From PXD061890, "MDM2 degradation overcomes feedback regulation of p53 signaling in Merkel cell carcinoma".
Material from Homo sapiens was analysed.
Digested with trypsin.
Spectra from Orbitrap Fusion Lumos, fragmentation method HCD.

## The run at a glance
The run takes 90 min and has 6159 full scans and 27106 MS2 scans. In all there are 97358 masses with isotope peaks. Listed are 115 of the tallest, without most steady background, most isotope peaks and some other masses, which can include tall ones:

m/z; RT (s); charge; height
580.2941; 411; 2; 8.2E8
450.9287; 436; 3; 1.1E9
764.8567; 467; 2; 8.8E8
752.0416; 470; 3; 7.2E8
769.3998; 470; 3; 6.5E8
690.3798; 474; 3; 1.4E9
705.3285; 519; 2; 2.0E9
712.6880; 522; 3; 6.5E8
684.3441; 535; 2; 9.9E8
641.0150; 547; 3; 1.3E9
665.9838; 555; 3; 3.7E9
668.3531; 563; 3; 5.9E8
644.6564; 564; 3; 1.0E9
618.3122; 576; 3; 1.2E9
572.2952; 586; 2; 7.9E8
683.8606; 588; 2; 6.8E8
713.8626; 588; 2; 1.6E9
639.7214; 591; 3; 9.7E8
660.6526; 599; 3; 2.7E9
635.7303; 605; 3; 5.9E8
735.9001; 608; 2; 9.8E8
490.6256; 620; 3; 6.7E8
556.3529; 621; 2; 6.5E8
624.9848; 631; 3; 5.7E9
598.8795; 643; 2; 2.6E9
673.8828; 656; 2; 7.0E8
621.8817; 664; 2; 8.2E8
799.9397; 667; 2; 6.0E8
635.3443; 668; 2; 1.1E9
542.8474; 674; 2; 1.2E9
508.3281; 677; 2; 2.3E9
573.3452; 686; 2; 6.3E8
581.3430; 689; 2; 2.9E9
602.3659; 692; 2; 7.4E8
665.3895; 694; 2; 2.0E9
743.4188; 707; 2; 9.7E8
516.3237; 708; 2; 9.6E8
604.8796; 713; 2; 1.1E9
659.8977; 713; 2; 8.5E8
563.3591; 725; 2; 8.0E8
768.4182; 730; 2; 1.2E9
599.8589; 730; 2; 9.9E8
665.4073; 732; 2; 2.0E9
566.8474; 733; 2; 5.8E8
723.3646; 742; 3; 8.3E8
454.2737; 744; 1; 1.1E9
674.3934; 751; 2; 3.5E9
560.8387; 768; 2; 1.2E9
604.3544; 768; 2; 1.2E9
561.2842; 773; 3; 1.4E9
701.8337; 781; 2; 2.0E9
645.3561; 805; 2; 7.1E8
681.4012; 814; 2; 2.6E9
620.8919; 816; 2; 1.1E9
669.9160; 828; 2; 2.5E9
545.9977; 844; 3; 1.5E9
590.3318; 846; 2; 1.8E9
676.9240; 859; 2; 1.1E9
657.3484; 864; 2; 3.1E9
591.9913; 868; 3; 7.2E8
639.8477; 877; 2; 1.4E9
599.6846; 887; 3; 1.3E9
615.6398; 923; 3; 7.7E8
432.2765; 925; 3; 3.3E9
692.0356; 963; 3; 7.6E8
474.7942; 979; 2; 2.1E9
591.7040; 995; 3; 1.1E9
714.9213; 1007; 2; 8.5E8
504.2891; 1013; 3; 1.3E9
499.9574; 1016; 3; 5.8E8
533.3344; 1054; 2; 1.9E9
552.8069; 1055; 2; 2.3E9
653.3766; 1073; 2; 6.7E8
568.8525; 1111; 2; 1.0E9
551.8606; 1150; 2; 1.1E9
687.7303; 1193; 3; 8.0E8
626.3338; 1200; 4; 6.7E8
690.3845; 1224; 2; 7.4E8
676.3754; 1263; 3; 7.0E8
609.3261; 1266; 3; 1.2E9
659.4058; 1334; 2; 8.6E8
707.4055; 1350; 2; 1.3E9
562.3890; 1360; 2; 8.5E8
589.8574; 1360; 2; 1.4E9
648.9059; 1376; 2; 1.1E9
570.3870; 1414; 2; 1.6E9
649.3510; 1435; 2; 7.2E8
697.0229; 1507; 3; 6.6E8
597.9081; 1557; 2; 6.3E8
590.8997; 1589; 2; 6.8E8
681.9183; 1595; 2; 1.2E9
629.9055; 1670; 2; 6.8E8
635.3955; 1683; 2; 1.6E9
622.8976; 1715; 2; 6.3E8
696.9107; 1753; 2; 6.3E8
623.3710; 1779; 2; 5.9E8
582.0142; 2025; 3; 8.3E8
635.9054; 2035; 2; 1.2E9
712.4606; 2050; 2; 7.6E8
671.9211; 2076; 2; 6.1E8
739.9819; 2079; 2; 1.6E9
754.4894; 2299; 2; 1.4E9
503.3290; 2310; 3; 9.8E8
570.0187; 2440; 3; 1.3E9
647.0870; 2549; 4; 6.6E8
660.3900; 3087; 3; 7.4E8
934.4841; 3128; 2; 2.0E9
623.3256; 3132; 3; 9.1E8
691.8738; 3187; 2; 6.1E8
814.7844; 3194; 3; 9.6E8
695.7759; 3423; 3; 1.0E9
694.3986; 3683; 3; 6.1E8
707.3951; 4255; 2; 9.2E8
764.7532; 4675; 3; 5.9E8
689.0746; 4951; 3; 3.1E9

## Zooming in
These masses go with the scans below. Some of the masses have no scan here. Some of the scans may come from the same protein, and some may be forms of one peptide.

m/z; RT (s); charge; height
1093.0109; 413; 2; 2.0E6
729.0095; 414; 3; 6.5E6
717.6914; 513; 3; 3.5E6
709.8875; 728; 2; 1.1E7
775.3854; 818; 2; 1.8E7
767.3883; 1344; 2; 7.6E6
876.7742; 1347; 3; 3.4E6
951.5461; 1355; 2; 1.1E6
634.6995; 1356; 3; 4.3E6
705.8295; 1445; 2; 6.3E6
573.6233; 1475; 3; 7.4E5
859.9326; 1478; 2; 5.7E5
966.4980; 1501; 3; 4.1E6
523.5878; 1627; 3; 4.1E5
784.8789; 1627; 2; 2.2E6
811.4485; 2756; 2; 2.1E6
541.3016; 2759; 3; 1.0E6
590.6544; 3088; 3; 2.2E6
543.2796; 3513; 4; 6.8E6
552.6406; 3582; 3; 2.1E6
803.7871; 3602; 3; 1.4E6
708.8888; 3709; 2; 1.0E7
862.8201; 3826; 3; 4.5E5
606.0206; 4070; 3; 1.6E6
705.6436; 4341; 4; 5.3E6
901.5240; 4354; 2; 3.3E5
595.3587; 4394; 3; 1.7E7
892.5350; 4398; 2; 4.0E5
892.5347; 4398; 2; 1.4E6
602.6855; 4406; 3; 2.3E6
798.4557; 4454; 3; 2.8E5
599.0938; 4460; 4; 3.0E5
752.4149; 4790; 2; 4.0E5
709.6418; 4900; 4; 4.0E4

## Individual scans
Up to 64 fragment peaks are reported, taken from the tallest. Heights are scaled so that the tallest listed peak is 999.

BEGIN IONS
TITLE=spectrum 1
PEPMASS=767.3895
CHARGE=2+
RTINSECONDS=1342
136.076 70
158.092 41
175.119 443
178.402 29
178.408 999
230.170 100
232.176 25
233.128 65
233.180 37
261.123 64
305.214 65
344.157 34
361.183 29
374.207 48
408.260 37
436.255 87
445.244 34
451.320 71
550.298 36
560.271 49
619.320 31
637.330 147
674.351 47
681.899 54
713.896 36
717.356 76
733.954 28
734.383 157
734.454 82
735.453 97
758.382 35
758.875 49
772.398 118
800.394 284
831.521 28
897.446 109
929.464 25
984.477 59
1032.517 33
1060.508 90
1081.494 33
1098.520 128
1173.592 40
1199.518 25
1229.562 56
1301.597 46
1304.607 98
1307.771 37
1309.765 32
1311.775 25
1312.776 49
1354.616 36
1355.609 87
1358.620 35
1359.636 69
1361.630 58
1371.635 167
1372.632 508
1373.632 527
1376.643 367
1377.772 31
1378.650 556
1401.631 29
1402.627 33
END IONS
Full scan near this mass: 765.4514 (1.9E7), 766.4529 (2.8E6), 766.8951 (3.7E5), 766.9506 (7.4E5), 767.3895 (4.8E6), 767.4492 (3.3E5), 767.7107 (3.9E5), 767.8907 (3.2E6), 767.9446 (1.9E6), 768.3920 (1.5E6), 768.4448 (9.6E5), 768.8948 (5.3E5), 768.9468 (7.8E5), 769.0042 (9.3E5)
Fragment matches: 175.119 y1, 361.183 y3, 734.383 y6, 984.477 y8, 1098.520 y9, 436.255 b1, 550.298 b2, 637.330 b3, 800.394 b4, 897.446 b5, 1060.508 b6, 1173.592 b7, 158.092 y1-17, 344.157 y3-17, 717.356 y6-17, 1081.494 y9-17, 619.320 b3-18, 408.260 a1, 772.398 a4, 1032.517 a6, 758.382 parent-18(2+), 758.875 parent-17(2+), 374.207 int(PYL), 445.244 int(PYLA), 560.271 int(PYLAD), 136.076 Imm-Y, 305.214 tag ion
Peptide candidates:
  (+304.21)-MNSYPYLADR | firm, 99%

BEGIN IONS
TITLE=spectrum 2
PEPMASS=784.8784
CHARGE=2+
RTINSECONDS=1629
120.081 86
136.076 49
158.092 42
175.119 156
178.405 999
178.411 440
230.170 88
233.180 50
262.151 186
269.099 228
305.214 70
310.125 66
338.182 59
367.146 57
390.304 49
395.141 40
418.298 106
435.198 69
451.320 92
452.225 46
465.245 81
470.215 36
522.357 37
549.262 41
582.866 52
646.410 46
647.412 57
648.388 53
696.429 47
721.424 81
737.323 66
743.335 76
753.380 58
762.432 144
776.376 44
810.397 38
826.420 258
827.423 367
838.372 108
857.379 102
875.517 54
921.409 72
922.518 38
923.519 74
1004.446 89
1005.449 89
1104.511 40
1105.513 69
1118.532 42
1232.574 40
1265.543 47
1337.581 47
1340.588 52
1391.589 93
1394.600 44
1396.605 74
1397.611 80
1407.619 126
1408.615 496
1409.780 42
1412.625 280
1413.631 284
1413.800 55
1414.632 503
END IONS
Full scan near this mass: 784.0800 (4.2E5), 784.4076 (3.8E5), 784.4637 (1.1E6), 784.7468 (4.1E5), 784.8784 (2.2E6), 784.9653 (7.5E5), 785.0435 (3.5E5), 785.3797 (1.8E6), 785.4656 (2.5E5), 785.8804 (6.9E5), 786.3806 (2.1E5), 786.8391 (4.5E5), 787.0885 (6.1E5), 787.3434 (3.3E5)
Fragment matches: 175.119 y1, 338.182 y2, 452.225 y3, 826.420 y6, 1104.511 y8, 465.245 b1, 743.335 b3, 857.379 b4, 1004.446 b5, 158.092 y1-17, 435.198 y3-17, 120.081 Imm-F, 136.076 Imm-Y, 305.214 tag ion, 1005.449 b5+i
Peptide candidates:
  (+304.21)-C(+57.02)YDNFINYR | firm, 99%

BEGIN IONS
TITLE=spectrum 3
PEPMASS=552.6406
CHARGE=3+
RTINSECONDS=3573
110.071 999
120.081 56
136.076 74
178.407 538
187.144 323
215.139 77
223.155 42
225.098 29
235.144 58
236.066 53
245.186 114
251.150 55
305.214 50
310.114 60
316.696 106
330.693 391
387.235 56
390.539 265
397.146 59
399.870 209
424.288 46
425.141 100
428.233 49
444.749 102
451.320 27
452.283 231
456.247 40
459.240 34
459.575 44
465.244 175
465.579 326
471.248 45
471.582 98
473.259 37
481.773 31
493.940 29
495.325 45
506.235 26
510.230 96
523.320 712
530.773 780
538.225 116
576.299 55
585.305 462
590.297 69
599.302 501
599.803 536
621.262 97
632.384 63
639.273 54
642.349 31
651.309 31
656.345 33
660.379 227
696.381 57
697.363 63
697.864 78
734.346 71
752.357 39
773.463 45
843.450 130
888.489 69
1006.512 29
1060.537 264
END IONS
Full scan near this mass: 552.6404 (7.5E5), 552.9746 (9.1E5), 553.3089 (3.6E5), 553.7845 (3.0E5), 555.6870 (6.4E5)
Fragment matches: 245.186 y2, 452.283 b1, 523.320 b2, 660.379 b3, 330.693 b3(2+), 773.463 b4, 387.235 b4(2+), 888.489 b5, 444.749 b5(2+), 473.259 b6(2+), 1060.537 b7, 530.773 b7(2+), 599.302 b8(2+), 590.297 b8-18(2+), 697.363 b10-18(2+), 424.288 a1, 495.325 a2, 632.384 a3, 187.144 int(LT-28), 215.139 int(LT), 223.155 int(HI-28), 251.150 int(HI), 310.114 int(GDH), 425.141 int(DGDH), 110.071 Imm-H, 120.081 Imm-F, 305.214 tag ion, 599.803 b8(2+)+i, 697.864 b10-18(2+)+i
Peptide candidates:
  (+304.21)-FAHIDGDHLTLL | firm, 99%

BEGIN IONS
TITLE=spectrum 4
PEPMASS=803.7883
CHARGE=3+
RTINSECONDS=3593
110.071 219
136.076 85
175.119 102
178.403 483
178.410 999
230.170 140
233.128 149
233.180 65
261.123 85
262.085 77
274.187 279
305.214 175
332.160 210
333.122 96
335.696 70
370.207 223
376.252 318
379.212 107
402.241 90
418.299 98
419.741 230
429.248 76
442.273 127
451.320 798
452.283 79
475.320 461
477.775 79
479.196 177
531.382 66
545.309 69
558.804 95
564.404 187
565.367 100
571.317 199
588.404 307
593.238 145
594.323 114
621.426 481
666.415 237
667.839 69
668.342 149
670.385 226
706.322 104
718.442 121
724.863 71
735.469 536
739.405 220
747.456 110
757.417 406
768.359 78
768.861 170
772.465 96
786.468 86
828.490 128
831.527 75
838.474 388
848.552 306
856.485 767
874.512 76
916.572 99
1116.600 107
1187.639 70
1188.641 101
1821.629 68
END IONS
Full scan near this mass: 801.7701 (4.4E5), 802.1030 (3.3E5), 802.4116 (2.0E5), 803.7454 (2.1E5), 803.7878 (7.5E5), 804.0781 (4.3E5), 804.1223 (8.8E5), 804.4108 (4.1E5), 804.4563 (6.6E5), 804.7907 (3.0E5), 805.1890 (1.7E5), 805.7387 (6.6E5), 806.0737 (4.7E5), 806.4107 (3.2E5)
Fragment matches: 451.320 y1, 564.404 y2, 621.426 y3, 735.469 y4, 848.552 y5, 442.273 b1, 571.317 b2, 670.385 b3, 335.696 b3(2+), 757.417 b4, 379.212 b4(2+), 856.485 b5, 1116.600 b7, 558.804 b7(2+), 1187.639 b8, 594.323 b8(2+), 667.839 b9(2+), 724.863 b10(2+), 718.442 y4-17, 831.527 y5-17, 739.405 b4-18, 370.207 b4-18(2+), 838.474 b5-18, 419.741 b5-18(2+), 828.490 a5, 233.128 int(PY-28), 261.123 int(PY), 262.085 int(M(+15.99)N), 332.160 int(PYA), 333.122 int(AM(+15.99)N), 479.196 int(PYAM(+15.99)), 593.238 int(PYAM(+15.99)N), 706.322 int(PYAM(+15.99)NL), 110.071 Imm-H, 136.076 Imm-Y, 305.214 tag ion, 1188.641 b8+i
Peptide candidates:
  (+304.21)-HEVSVPYAM(+15.99)NLLNGIK(+304.21) | firm, 99%

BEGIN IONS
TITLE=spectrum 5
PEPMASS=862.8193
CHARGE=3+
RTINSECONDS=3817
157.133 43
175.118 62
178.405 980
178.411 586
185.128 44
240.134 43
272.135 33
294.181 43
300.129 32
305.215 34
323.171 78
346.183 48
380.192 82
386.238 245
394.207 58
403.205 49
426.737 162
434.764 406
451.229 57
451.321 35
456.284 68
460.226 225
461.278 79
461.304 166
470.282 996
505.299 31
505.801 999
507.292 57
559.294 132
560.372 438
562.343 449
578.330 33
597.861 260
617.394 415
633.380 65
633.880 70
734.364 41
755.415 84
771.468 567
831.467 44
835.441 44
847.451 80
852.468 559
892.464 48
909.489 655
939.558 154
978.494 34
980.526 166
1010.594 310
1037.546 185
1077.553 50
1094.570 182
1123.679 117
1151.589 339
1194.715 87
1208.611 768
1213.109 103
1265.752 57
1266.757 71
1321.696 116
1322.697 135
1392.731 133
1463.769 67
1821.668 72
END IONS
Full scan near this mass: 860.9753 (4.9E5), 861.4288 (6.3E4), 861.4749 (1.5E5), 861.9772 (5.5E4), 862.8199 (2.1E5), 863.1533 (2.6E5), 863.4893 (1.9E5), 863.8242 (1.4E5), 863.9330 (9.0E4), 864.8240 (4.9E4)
Fragment matches: 175.118 y1, 346.183 y4, 403.205 y5, 460.226 y6, 559.294 y7, 755.415 y9, 852.468 y10, 426.737 y10(2+), 909.489 y11, 980.526 y12, 1037.546 y13, 1094.570 y14, 1151.589 y15, 1208.611 y16, 1321.696 y17, 1392.731 y18, 1463.769 y19, 461.304 b2, 560.372 b3, 617.394 b4, 771.468 b6, 939.558 b8, 1010.594 b9, 1123.679 b10, 1194.715 b11, 1265.752 b12, 272.135 y3-17, 835.441 y10-17, 892.464 y11-17, 157.133 int(AI-28), 185.128 int(AI), 240.134 int(PAA), 294.181 int(PPV), 323.171 int(PGPA), 394.207 int(PGPAA), 507.292 int(PGPAAI), 305.215 tag ion, 1266.757 b12+i, 1322.697 y17+i
Peptide candidates:
  (+304.21)-GVVGPGPAAIAALGGGGAGPPVVGGGGGR | firm, 99%

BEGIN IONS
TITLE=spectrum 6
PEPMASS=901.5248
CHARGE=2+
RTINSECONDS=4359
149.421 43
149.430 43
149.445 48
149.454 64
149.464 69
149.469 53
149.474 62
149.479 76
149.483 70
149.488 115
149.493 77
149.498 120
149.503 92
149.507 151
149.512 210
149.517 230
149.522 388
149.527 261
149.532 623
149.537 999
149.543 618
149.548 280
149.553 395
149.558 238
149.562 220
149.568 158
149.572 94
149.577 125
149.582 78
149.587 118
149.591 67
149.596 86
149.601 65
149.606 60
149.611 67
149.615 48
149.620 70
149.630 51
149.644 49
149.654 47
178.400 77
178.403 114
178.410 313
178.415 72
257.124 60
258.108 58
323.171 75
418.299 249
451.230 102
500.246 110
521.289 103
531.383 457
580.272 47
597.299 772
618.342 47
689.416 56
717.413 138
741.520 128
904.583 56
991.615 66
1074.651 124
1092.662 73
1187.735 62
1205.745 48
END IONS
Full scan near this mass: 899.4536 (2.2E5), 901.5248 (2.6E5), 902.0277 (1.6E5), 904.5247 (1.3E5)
Fragment matches: 500.246 y4, 597.299 y5, 418.299 b1, 531.383 b2, 741.520 b4, 904.583 b5, 991.615 b6, 1092.662 b7, 1205.745 b8, 257.124 y2-18, 258.108 y2-17, 580.272 y5-17, 1074.651 b7-18, 1187.735 b8-18, 323.171 int(PPQ), 451.230 int(PPQQ)
Peptide candidates:
  (+304.21)-IIPLYSTLPPQQQ | firm, 99%

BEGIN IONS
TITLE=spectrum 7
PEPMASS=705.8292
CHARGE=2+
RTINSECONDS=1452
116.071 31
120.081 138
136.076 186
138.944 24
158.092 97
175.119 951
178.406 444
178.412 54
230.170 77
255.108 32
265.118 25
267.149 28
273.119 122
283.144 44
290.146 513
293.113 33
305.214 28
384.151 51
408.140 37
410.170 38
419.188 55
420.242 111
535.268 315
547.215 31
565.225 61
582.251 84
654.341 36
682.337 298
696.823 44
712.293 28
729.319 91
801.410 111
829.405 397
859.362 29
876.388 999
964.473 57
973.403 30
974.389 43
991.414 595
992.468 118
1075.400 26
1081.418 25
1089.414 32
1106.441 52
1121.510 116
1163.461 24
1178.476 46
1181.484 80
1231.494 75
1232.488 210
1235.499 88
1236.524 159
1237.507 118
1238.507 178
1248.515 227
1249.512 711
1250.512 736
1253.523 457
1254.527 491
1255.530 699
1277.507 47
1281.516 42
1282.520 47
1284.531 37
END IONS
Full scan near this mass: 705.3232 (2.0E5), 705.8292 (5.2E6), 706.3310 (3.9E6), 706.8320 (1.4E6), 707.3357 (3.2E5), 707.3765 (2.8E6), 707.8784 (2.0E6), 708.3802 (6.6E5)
Fragment matches: 175.119 y1, 290.146 y2, 419.188 y3, 582.251 y4, 729.319 y5, 876.388 y6, 991.414 y7, 420.242 b1, 535.268 b2, 682.337 b3, 829.405 b4, 992.468 b5, 1121.510 b6, 158.092 y1-17, 273.119 y2-17, 565.225 y4-17, 712.293 y5-17, 859.362 y6-17, 973.403 y7-18, 974.389 y7-17, 654.341 a3, 801.410 a4, 964.473 a5, 696.823 parent-18(2+), 265.118 int(YE-28), 293.113 int(YE), 408.140 int(YED), 410.170 int(DFF), 120.081 Imm-F, 136.076 Imm-Y, 305.214 tag ion
Peptide candidates:
  (+304.21)-DDFFYEDR | firm, 99%

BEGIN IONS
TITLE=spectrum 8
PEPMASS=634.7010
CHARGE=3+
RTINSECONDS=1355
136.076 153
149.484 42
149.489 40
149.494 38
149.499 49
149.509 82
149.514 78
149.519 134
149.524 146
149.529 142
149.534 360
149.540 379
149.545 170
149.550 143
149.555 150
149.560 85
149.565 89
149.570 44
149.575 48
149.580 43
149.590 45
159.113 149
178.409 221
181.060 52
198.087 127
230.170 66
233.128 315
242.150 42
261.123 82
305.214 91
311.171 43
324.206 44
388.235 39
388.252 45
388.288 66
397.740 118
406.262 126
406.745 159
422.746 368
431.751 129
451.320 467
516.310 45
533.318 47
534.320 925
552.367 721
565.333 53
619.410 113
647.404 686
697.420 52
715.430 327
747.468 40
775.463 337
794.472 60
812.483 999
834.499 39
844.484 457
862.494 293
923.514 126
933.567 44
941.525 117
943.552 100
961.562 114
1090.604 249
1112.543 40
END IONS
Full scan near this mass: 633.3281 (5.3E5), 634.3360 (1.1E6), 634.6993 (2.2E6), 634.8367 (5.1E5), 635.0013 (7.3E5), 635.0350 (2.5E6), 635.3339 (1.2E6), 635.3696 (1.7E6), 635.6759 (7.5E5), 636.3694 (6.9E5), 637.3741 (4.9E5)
Fragment matches: 451.320 y1, 552.367 y2, 715.430 y3, 812.483 y4, 406.745 y4(2+), 941.525 y5, 406.262 b1, 534.320 b2, 647.404 b3, 775.463 b4, 862.494 b5, 961.562 b6, 1090.604 b7, 697.420 y3-18, 794.472 y4-18, 397.740 y4-18(2+), 923.514 y5-18, 516.310 b2-18, 844.484 b5-18, 943.552 b6-18, 619.410 a3, 747.468 a4, 834.499 a5, 933.567 a6, 233.128 int(PY-28), 242.150 int(QI), 261.123 int(PY), 136.076 Imm-Y, 305.214 tag ion
Peptide candidates:
  (+304.21)-TQIQSVEPYTK(+304.21) | firm, 99%

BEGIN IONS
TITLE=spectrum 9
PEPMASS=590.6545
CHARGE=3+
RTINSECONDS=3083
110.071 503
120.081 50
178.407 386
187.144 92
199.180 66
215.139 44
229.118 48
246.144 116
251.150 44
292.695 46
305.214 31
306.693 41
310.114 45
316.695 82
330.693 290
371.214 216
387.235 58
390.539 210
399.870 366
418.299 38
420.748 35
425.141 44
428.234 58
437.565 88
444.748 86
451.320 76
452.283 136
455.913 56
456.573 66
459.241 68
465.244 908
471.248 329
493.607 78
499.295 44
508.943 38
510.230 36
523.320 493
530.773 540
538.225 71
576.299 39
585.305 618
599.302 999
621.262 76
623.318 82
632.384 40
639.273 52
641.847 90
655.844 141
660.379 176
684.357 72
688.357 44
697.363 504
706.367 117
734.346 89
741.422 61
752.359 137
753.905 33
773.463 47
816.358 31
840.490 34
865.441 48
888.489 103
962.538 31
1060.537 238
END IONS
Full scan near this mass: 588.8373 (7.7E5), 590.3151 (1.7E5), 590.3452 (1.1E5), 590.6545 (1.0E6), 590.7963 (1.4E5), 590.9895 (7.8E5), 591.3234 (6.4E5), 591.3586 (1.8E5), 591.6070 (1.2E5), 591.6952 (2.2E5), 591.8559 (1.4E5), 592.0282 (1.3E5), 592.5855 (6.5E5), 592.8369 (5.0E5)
Compared with scan 3, the neutral mass is about 114.04 Da heavier. The peaks in common include that scan's b3(2+), b4, b4(2+), b5, b5(2+), b7, b7(2+) and b8(2+).
Fragment matches: 246.144 y2, 452.283 b1, 523.320 b2, 660.379 b3, 330.693 b3(2+), 773.463 b4, 387.235 b4(2+), 888.489 b5, 444.748 b5(2+), 1060.537 b7, 530.773 b7(2+), 599.302 b8(2+), 655.844 b9(2+), 706.367 b10(2+), 229.118 y2-17, 865.441 y8-17, 697.363 b10-18(2+), 753.905 b11-18(2+), 632.384 a3, 187.144 int(LT-28), 215.139 int(LT), 251.150 int(HI), 310.114 int(GDH), 425.141 int(DGDH), 110.071 Imm-H, 120.081 Imm-F, 305.214 tag ion
Peptide candidates:
  (+304.21)-FAHIDGDHLTLLN | firm, 99%

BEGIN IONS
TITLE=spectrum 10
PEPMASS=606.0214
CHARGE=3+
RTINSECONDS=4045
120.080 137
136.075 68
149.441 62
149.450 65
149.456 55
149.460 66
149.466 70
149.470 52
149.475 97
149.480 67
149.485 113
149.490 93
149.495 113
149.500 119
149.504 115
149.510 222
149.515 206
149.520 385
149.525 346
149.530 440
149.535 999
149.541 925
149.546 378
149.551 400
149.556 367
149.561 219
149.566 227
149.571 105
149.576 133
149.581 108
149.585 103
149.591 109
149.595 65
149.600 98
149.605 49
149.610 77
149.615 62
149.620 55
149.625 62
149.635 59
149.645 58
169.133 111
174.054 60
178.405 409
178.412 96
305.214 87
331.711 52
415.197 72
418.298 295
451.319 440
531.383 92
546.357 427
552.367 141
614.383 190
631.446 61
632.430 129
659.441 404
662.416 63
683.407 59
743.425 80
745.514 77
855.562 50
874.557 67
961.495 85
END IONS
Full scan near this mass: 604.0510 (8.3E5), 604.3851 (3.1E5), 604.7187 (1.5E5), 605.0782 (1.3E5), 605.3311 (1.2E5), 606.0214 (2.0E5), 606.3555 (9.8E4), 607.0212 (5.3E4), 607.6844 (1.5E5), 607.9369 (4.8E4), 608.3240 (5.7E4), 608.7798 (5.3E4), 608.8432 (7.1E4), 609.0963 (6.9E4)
Fragment matches: 451.319 y1, 614.383 y2, 743.425 y3, 961.495 y4, 418.298 b1, 546.357 b2, 659.441 b3, 855.562 b5, 631.446 a3, 136.075 Imm-Y, 305.214 tag ion
Peptide candidates:
  (+304.21)-LQLPVW(+31.99)EYK(+304.21) | good, 90%

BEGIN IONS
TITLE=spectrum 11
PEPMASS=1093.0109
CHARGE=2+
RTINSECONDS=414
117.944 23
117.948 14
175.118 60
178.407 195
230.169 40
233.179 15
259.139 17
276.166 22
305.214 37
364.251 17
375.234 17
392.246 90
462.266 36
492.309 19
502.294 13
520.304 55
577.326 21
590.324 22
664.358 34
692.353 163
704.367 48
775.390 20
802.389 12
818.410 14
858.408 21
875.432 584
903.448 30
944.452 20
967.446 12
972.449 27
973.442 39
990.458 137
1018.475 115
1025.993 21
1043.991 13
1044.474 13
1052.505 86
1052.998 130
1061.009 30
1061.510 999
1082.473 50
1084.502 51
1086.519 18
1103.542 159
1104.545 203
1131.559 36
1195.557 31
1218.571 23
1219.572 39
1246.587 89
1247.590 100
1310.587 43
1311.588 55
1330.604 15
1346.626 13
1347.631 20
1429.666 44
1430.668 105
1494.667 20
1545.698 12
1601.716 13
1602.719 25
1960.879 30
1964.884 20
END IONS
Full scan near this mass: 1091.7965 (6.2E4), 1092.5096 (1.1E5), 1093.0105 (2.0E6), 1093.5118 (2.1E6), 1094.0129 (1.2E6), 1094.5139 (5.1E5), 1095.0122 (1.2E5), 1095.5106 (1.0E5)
Fragment matches: 175.118 y1, 276.166 y2, 375.234 y3, 462.266 y4, 590.324 y5, 704.367 y6, 818.410 y7, 875.432 y8, 990.458 y9, 1103.542 y10, 1218.571 y11, 1346.626 y12, 392.246 b1, 520.304 b2, 577.326 b3, 692.353 b4, 967.446 b6, 1082.473 b7, 1195.557 b8, 1310.587 b9, 259.139 y2-17, 858.408 y8-17, 972.449 y9-18, 1086.519 y10-17, 1429.666 y13-64, 1601.716 y15-64, 502.294 b2-18, 775.390 b5-64, 903.448 b6-64, 1018.475 b7-64, 1131.559 b8-64, 1246.587 b9-64, 364.251 a1, 492.309 a2, 664.358 a4, 1061.009 parent-64(2+), 1084.502 parent-17(2+), 305.214 tag ion, 1104.545 y10+i, 1247.590 b9-64+i, 1311.588 b9+i, 1347.631 y12+i, 1602.719 y15-64+i
Peptide candidates:
  (+304.21)-SQGDM(+15.99)QDLN(+0.98)GNNQSVTR | firm, 99%

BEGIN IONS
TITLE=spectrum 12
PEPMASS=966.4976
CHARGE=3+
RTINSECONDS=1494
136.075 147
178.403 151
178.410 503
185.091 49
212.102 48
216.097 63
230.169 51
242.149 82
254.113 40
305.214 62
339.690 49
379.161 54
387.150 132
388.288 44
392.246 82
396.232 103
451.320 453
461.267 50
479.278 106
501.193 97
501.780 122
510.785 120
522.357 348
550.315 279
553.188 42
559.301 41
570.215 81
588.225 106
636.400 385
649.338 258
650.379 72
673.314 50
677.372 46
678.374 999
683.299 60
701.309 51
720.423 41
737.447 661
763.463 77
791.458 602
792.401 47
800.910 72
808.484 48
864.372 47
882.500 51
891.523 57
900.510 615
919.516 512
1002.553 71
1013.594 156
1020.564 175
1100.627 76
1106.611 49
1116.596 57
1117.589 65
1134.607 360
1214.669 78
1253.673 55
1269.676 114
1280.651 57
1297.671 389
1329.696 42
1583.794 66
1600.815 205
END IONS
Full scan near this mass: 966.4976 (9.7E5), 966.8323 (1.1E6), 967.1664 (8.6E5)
Fragment matches: 451.320 y1, 522.357 y2, 636.400 y3, 737.447 y4, 900.510 y5, 1013.594 y6, 1100.627 y7, 1214.669 y8, 1329.696 y9, 1600.815 y12, 800.910 y12(2+), 392.246 b1, 479.278 b2, 550.315 b3, 678.374 b4, 791.458 b5, 919.516 b6, 1020.564 b7, 1134.607 b8, 1297.671 b9, 720.423 y4-17, 882.500 y5-18, 1583.794 y12-17, 792.401 y12-17(2+), 461.267 b2-18, 1002.553 b7-18, 1116.596 b8-18, 1117.589 b8-17, 1280.651 b9-17, 650.379 a4, 763.463 a5, 891.523 a6, 1106.611 a8, 1269.676 a9, 185.091 int(PS), 216.097 int(TN), 242.149 int(QL), 379.161 int(TNY), 387.150 int(PSSD), 501.193 int(PSSDN), 588.225 int(PSSDNS), 136.075 Imm-Y, 305.214 tag ion
Peptide candidates:
  (+304.21)-SSAQLQTNYPSSDNSLYTNAK(+304.21) | firm, 99%

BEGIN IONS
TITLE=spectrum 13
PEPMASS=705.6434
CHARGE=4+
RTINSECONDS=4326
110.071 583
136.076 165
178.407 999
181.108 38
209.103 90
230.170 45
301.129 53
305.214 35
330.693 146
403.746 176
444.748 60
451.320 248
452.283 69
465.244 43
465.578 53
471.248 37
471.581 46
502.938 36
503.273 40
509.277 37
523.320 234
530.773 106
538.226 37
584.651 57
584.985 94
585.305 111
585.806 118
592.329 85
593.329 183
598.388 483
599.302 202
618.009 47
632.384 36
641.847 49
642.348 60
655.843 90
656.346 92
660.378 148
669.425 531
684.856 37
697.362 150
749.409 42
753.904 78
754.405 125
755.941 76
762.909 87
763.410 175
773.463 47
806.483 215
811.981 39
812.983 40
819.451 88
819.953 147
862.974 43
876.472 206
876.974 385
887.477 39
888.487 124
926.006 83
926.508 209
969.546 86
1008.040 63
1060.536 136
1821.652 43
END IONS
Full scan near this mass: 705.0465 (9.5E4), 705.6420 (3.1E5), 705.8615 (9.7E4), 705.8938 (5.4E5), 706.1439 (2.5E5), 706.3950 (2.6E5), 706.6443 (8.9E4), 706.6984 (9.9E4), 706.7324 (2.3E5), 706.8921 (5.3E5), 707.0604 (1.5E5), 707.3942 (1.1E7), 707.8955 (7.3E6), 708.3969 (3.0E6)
Against scan 9, this peptide measures about 1049.60 Da heavier. Shared peaks include scan 9's b3(2+), b4, b5, b5(2+), b7, b7(2+), b8(2+) and b9(2+).
Fragment matches: 451.320 y1, 598.388 y2, 669.425 y3, 806.483 y4, 403.746 y4(2+), 969.546 y5, 811.981 y11(2+), 452.283 b1, 523.320 b2, 660.378 b3, 330.693 b3(2+), 773.463 b4, 888.487 b5, 444.748 b5(2+), 1060.536 b7, 530.773 b7(2+), 599.302 b8(2+), 655.843 b9(2+), 471.248 b10(3+), 762.909 b11(2+), 819.451 b12(2+), 876.472 b13(2+), 584.651 b13(3+), 926.006 b14(2+), 697.362 b10-18(2+), 753.904 b11-18(2+), 632.384 a3, 181.108 int(AH-28), 209.103 int(AH), 301.129 int(YH), 110.071 Imm-H, 136.076 Imm-Y, 305.214 tag ion, 471.581 b10(3+)+i, 584.985 b13(3+)+i, 656.346 b9(2+)+i, 754.405 b11-18(2+)+i, 819.953 b12(2+)+i, 876.974 b13(2+)+i
Peptide candidates:
  (+304.21)-FAHIDGDHLTLLNVYHAFK(+304.21) | firm, 99%

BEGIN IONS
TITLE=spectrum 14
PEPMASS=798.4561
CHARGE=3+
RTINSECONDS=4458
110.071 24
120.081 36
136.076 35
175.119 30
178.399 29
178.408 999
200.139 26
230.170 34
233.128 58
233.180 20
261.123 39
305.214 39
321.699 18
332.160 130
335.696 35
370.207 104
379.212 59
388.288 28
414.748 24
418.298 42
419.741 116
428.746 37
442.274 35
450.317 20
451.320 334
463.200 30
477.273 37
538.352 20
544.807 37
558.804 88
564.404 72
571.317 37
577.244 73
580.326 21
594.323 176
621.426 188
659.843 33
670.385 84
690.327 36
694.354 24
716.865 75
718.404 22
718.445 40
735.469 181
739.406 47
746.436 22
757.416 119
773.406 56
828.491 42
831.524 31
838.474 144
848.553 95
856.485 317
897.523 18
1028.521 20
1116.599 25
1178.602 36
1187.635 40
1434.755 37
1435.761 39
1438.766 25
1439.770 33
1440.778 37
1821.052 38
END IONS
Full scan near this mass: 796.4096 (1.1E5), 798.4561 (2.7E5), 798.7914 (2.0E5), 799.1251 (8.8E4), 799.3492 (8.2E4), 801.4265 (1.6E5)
Against scan 4, this peptide measures about 16.00 Da lighter. Shared peaks include scan 4's b7(2+), b8, b8(2+), y1, y2, y3, y4 and y5. Shifted by that mass, divided by the ion's charge: that scan's b9(2+) to 659.843, b10(2+) to 716.865.
Fragment matches: 451.320 y1, 564.404 y2, 621.426 y3, 735.469 y4, 848.553 y5, 442.274 b1, 571.317 b2, 670.385 b3, 335.696 b3(2+), 757.416 b4, 379.212 b4(2+), 856.485 b5, 428.746 b5(2+), 477.273 b6(2+), 1116.599 b7, 558.804 b7(2+), 1187.635 b8, 594.323 b8(2+), 659.843 b9(2+), 716.865 b10(2+), 773.406 b11(2+), 718.445 y4-17, 831.524 y5-17, 739.406 b4-18, 370.207 b4-18(2+), 838.474 b5-18, 419.741 b5-18(2+), 828.491 a5, 233.128 int(PY-28), 261.123 int(PY), 332.160 int(PYA), 463.200 int(PYAM), 577.244 int(PYAMN), 690.327 int(PYAMNL), 110.071 Imm-H, 136.076 Imm-Y, 305.214 tag ion
Peptide candidates:
  (+304.21)-HEVSVPYAMNLLNGIK(+304.21) | firm, 99%

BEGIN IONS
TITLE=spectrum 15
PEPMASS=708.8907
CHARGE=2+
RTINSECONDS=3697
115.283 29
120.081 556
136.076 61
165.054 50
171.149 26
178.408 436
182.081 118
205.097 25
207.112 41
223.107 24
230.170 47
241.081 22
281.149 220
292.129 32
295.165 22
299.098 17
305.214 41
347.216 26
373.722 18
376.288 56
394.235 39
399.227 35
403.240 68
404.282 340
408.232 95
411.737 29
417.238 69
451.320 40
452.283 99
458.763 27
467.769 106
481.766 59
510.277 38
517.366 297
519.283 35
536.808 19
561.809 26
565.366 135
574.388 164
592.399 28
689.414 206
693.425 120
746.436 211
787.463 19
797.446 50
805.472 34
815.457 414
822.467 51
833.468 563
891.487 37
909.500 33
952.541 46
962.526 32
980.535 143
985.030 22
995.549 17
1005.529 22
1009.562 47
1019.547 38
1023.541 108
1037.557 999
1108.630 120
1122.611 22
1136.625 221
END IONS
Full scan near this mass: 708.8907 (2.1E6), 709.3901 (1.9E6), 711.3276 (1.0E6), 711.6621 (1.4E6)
Fragment matches: 182.081 y1, 295.165 y2, 394.235 y3, 452.283 b1, 565.366 b2, 693.425 b3, 822.467 b4, 909.500 b5, 1023.541 b6, 1122.611 b7, 891.487 b5-18, 1005.529 b6-18, 995.549 a6, 120.081 Imm-F, 136.076 Imm-Y, 305.214 tag ion
Peptide candidates:
  (+304.21)-FLQESNVLY | firm, 98%

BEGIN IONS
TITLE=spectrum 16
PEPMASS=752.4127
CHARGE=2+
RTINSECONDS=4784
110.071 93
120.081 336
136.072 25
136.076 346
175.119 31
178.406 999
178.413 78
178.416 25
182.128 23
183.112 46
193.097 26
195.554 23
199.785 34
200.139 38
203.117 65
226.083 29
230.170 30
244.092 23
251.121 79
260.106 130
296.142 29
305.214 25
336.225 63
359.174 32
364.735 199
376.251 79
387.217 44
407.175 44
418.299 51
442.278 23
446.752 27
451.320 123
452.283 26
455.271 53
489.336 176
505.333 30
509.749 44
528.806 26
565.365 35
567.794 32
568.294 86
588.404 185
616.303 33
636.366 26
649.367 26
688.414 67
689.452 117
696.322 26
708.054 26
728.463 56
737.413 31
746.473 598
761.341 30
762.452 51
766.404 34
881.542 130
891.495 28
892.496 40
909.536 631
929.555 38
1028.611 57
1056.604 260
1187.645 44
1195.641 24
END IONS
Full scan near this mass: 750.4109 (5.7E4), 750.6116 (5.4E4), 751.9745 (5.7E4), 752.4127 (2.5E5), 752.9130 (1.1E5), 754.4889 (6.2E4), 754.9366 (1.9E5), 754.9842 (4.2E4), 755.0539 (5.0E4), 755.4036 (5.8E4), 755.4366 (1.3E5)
Fragment matches: 376.251 b1, 489.336 b2, 588.404 b3, 689.452 b4, 746.473 b5, 909.536 b6, 1056.604 b7, 1187.645 b8, 728.463 b5-18, 881.542 a6, 1028.611 a7, 260.106 int(MQ), 359.174 int(MQV), 407.175 int(FMQ), 120.081 Imm-F, 136.076 Imm-Y, 305.214 tag ion
Peptide candidates:
  (+304.21)-ALVTGYFMQVA | firm, 99%

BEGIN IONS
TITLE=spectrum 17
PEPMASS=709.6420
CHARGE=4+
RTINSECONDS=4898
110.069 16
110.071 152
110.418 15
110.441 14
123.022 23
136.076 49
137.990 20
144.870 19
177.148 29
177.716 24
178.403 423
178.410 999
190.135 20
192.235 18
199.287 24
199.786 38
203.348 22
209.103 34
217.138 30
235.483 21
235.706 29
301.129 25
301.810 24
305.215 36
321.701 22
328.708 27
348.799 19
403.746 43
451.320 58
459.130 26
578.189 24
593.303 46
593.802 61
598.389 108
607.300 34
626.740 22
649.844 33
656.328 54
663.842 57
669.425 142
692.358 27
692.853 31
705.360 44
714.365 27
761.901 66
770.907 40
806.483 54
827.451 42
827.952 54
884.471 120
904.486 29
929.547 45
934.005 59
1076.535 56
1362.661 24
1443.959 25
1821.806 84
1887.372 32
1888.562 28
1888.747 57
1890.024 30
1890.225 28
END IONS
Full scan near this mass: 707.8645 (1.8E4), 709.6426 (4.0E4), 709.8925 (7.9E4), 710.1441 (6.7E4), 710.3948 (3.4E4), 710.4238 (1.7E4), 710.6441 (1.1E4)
Relative to scan 13, this peptide measures about 15.99 Da heavier. Recurring here: that scan's y1, y2, y3, y4 and y4(2+). Shifted by that mass, divided by the ion's charge: scan 13's b5 to 904.486, b7 to 1076.535, b8(2+) to 607.300, b9(2+) to 663.842, b11(2+) to 770.907.
Fragment matches: 451.320 y1, 598.389 y2, 669.425 y3, 806.483 y4, 403.746 y4(2+), 904.486 b5, 1076.535 b7, 607.300 b8(2+), 663.842 b9(2+), 714.365 b10(2+), 770.907 b11(2+), 827.451 b12(2+), 884.471 b13(2+), 934.005 b14(2+), 705.360 b10-18(2+), 761.901 b11-18(2+), 110.071 Imm-H, 136.076 Imm-Y, 305.215 tag ion, 827.952 b12(2+)+i
Peptide candidates:
  (+304.21)-FAH(+15.99)IDGDHLTLLNVYHAFK(+304.21) | fair, 70%
  another sequence or form | speculative, 30%

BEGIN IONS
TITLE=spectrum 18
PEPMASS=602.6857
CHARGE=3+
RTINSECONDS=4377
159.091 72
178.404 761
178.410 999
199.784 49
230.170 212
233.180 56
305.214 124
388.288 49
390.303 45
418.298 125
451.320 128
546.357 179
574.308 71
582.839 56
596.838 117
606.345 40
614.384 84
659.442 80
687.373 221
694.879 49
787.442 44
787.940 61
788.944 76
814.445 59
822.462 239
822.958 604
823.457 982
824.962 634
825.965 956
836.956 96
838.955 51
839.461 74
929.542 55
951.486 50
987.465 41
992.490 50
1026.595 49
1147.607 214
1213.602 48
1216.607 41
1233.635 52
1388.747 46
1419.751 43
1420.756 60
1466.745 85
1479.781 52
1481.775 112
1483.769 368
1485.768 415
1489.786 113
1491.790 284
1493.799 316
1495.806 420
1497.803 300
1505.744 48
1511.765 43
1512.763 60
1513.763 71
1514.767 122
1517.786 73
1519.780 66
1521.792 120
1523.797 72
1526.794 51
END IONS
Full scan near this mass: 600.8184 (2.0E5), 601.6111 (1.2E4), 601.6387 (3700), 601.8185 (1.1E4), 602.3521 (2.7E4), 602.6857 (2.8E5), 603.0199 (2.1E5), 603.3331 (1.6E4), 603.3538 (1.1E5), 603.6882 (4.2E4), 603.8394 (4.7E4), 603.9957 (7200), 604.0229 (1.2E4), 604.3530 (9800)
Fragment matches: 451.320 y1, 614.384 y2, 951.486 y4, 1147.607 y6, 574.308 y6(2+), 1388.747 y8, 694.879 y8(2+), 418.298 b1, 546.357 b2, 659.442 b3, 390.303 a1, 159.091 Imm-W, 305.214 tag ion
Peptide candidates:
  (+304.21)-LQLPVWEYK(+304.21), carrying a sodium ion in place of a proton (+21.982 Da) at an undetermined site | tentative, 40%
  another sequence or form | tentative, 60%

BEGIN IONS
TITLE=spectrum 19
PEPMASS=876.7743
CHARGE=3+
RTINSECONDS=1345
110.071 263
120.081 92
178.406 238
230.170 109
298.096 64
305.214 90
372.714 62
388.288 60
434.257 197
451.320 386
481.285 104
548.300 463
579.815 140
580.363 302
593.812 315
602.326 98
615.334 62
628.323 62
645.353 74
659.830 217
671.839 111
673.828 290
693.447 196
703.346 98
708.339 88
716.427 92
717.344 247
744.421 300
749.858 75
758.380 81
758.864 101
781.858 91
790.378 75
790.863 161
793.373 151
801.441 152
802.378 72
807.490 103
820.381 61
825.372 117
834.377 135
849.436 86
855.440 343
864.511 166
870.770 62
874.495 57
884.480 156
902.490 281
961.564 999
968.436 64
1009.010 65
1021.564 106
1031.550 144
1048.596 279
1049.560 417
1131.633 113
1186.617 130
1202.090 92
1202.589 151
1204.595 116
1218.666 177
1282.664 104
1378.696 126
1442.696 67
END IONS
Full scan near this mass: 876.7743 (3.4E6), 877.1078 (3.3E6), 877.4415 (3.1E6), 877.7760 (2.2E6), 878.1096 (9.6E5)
Fragment matches: 451.320 y1, 580.363 y2, 693.447 y3, 807.490 y4, 864.511 y5, 961.564 y6, 481.285 y6(2+), 1048.596 y7, 1282.664 y9, 1442.696 y10, 790.378 y11(2+), 434.257 b1, 548.300 b2, 645.353 b3, 744.421 b4, 801.441 b5, 902.490 b6, 1049.560 b7, 1186.617 b8, 593.812 b8(2+), 673.828 b9(2+), 717.344 b10(2+), 790.863 b11(2+), 834.377 b12(2+), 968.436 b15(2+), 1131.633 y8-64, 1218.666 y9-64, 1378.696 y10-64, 758.380 y11-64(2+), 628.323 b3-17, 884.480 b6-18, 1031.550 b7-18, 708.339 b10-18(2+), 781.858 b11-18(2+), 825.372 b12-18(2+), 716.427 a4, 874.495 a6, 1021.564 a7, 855.440 parent-64(3+), 870.770 parent-18(3+), 298.096 int(HC(+57.02)), 110.071 Imm-H, 120.081 Imm-F, 305.214 tag ion
Peptide candidates:
  (+304.21)-ENPVGTFHC(+57.02)SM(+15.99)SPGNLEK(+304.21) | firm, 99%

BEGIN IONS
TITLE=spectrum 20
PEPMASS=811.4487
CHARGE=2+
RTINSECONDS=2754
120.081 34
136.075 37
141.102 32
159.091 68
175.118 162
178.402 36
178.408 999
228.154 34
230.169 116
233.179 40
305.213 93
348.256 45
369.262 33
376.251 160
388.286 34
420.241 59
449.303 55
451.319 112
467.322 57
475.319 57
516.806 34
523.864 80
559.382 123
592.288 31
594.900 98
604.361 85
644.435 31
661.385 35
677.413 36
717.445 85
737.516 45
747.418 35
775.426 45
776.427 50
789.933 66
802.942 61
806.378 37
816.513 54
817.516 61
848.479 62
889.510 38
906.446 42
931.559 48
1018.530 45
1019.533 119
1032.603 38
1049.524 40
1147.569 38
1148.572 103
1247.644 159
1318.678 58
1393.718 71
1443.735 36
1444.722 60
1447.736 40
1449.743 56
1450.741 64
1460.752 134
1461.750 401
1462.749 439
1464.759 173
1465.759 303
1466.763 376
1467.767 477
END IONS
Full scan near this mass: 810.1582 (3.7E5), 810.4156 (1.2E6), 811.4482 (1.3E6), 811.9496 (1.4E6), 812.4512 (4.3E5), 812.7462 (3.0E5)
Fragment matches: 175.118 y1, 806.378 y6, 1018.530 y8, 1147.569 y9, 376.251 b1, 475.319 b2, 604.361 b3, 717.445 b4, 816.513 b5, 348.256 a1, 159.091 Imm-W, 305.213 tag ion
Peptide candidates:
  (+304.21)-AVELVNTWTER | good, 90%

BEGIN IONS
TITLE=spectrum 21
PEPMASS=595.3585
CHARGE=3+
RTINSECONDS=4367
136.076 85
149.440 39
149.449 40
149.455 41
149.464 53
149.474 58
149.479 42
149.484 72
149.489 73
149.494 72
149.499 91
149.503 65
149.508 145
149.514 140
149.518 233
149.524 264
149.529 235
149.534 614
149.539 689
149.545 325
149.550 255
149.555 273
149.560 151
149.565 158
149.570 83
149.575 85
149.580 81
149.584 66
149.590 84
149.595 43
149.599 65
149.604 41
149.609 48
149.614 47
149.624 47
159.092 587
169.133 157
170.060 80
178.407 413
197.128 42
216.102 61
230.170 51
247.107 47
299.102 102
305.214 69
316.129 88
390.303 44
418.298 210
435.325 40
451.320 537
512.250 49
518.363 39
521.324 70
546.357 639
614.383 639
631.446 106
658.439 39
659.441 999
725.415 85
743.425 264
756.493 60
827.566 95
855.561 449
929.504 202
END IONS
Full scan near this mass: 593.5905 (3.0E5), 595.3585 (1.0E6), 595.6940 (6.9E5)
Against scan 10, this peptide measures about 31.99 Da lighter. The peaks in common include that scan's b1, b2, b3, b5, y1, y2 and y3. Moved by the same mass: scan 10's y4 to 929.504.
Fragment matches: 451.320 y1, 614.383 y2, 743.425 y3, 929.504 y4, 418.298 b1, 546.357 b2, 659.441 b3, 756.493 b4, 855.561 b5, 725.415 y3-18, 390.303 a1, 518.363 a2, 631.446 a3, 827.566 a5, 169.133 int(PV-28), 197.128 int(PV), 316.129 int(WE), 512.250 int(PVWE), 136.076 Imm-Y, 159.092 Imm-W, 305.214 tag ion
Peptide candidates:
  (+304.21)-LQLPVWEYK(+304.21) | firm, 99%

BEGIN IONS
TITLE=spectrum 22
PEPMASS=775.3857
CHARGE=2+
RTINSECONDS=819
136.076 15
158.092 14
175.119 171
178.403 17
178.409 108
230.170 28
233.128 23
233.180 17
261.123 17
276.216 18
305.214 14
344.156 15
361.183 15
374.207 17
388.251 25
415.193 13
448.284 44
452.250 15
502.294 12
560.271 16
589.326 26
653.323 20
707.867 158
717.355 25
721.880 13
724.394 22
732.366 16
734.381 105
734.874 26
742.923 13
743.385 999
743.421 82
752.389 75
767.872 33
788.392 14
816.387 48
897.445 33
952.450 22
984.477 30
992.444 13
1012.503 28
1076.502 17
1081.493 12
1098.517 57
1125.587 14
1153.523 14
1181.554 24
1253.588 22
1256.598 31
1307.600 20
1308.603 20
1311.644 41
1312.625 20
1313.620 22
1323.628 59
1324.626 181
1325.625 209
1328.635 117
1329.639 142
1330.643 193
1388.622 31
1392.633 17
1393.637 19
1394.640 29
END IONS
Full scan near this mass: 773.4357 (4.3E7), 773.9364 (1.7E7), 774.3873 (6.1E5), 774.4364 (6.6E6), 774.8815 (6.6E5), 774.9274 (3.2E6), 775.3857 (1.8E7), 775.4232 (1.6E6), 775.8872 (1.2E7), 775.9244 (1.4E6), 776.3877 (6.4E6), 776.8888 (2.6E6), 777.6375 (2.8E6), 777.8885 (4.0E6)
Against scan 1, the neutral mass is about 15.99 Da heavier. Shared peaks include scan 1's y1, y3, y6, y8 and y9. Moved by the same mass: scan 1's b1 to 452.250, b3 to 653.323, b4 to 816.387, b6 to 1076.502.
Fragment matches: 175.119 y1, 361.183 y3, 734.381 y6, 897.445 y7, 984.477 y8, 1098.517 y9, 452.250 b1, 653.323 b3, 816.387 b4, 1076.502 b6, 158.092 y1-17, 344.156 y3-17, 717.355 y6-17, 1081.493 y9-17, 502.294 b2-64, 589.326 b3-64, 752.389 b4-64, 1012.503 b6-64, 1125.587 b7-64, 1311.644 b9-64, 788.392 a4, 743.385 parent-64(2+), 136.076 Imm-Y, 305.214 tag ion
Peptide candidates:
  (+304.21)-M(+15.99)NSYPYLADR | firm, 99%

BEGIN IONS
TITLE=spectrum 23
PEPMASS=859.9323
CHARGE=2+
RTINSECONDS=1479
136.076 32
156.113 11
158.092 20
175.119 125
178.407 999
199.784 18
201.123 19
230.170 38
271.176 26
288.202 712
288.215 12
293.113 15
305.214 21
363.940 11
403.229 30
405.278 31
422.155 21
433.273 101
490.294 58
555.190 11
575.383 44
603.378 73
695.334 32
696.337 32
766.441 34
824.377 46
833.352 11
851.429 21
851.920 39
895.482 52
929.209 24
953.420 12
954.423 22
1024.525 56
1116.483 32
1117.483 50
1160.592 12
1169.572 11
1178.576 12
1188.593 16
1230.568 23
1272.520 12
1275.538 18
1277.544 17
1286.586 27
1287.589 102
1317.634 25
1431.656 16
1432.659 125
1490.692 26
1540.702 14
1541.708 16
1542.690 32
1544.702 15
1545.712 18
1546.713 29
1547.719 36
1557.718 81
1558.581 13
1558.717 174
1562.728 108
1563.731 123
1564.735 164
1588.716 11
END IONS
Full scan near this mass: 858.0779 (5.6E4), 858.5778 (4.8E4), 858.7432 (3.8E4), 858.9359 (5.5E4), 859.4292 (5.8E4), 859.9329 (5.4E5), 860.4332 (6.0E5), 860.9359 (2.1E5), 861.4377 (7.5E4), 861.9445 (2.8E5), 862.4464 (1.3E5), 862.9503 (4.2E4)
Fragment matches: 175.119 y1, 288.202 y2, 403.229 y3, 695.334 y5, 824.377 y6, 953.420 y7, 1116.483 y8, 1286.586 y10, 433.273 b1, 490.294 b2, 603.378 b3, 766.441 b4, 895.482 b5, 1024.525 b6, 1431.656 b9, 158.092 y1-17, 271.176 y2-17, 1169.572 b7-18, 405.278 a1, 575.383 a3, 422.155 int(YEE), 136.076 Imm-Y, 305.214 tag ion
Peptide candidates:
  (+304.21)-QGIYEEYEDIR | firm, 99%

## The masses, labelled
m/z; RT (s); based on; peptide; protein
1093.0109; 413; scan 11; (+304.21)-SQGDM(+15.99)QDLN(+0.98)GNNQSVTR; STAT3
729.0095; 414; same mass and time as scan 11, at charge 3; (+304.21)-SQGDM(+15.99)QDLN(+0.98)GNNQSVTR; STAT3
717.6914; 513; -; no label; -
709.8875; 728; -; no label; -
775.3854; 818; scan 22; (+304.21)-M(+15.99)NSYPYLADR; RBM7
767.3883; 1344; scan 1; (+304.21)-MNSYPYLADR; RBM7
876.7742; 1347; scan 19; (+304.21)-ENPVGTFHC(+57.02)SM(+15.99)SPGNLEK(+304.21); PTPN9
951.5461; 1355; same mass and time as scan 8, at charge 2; (+304.21)-TQIQSVEPYTK(+304.21); STAT3
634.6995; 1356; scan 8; (+304.21)-TQIQSVEPYTK(+304.21); STAT3
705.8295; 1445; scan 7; (+304.21)-DDFFYEDR; RBM7
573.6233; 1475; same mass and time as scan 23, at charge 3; (+304.21)-QGIYEEYEDIR; PTPN9
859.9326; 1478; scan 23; (+304.21)-QGIYEEYEDIR; PTPN9
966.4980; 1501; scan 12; (+304.21)-SSAQLQTNYPSSDNSLYTNAK(+304.21); MAX
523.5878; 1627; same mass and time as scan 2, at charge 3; (+304.21)-C(+57.02)YDNFINYR; DHX15
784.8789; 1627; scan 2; (+304.21)-C(+57.02)YDNFINYR; DHX15
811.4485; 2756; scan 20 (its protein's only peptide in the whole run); (+304.21)-AVELVNTWTER; FGD1 (rests on one peptide)
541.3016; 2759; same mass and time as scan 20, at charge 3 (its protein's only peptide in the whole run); (+304.21)-AVELVNTWTER; FGD1 (rests on one peptide)
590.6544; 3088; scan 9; (+304.21)-FAHIDGDHLTLLN; DHX15
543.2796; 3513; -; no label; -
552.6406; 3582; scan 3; (+304.21)-FAHIDGDHLTLL; DHX15
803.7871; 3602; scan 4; (+304.21)-HEVSVPYAM(+15.99)NLLNGIK(+304.21); RBM7
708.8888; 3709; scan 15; (+304.21)-FLQESNVLY; STAT3
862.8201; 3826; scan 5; (+304.21)-GVVGPGPAAIAALGGGGAGPPVVGGGGGR; OSBP
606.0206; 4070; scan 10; (+304.21)-LQLPVW(+31.99)EYK(+304.21); DHX15
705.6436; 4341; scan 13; (+304.21)-FAHIDGDHLTLLNVYHAFK(+304.21); DHX15
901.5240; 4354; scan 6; (+304.21)-IIPLYSTLPPQQQ; DHX15
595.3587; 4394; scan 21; (+304.21)-LQLPVWEYK(+304.21); DHX15
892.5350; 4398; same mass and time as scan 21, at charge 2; (+304.21)-LQLPVWEYK(+304.21); DHX15
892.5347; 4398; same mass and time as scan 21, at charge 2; (+304.21)-LQLPVWEYK(+304.21); DHX15
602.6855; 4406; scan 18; (+304.21)-LQLPVWEYK(+304.21) with a sodium ion in place of a proton (+21.982 Da); the site is not settled (only a guess); DHX15, if the peptide is right
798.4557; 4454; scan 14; (+304.21)-HEVSVPYAMNLLNGIK(+304.21); RBM7
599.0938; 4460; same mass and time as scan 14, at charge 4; (+304.21)-HEVSVPYAMNLLNGIK(+304.21); RBM7
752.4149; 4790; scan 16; (+304.21)-ALVTGYFMQVA; DHX15
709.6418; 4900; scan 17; (+304.21)-FAH(+15.99)IDGDHLTLLNVYHAFK(+304.21) (uncertain); DHX15, if the peptide is right

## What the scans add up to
- Scans 1, 4, 7, 14 and 22: 3 peptides of RNA-binding protein 7 (RBM7, Q9Y580). These scans cover residues 59-74, 202-211 and 233-240 of its 266 residues.
- Scans 2, 3, 6, 9, 10, 13, 16 and 21: 7 peptides of ATP-dependent RNA helicase DHX15 (DHX15, O43143). These scans cover residues 135-143, 385-397, 617-635, 644-652 and 692-702 of its 795 residues. Scans 17 and 18 may belong here too.
- Scans 8, 11 and 15: 3 peptides of Signal transducer and activator of transcription 3 (STAT3, P40763). These scans cover residues 71-79, 181-197 and 632-642 of its 770 residues.
- Scans 19 and 23: 2 peptides of Tyrosine-protein phosphatase non-receptor type 9 (PTPN9, P43378). These scans cover residues 301-311 and 313-330 of its 593 residues.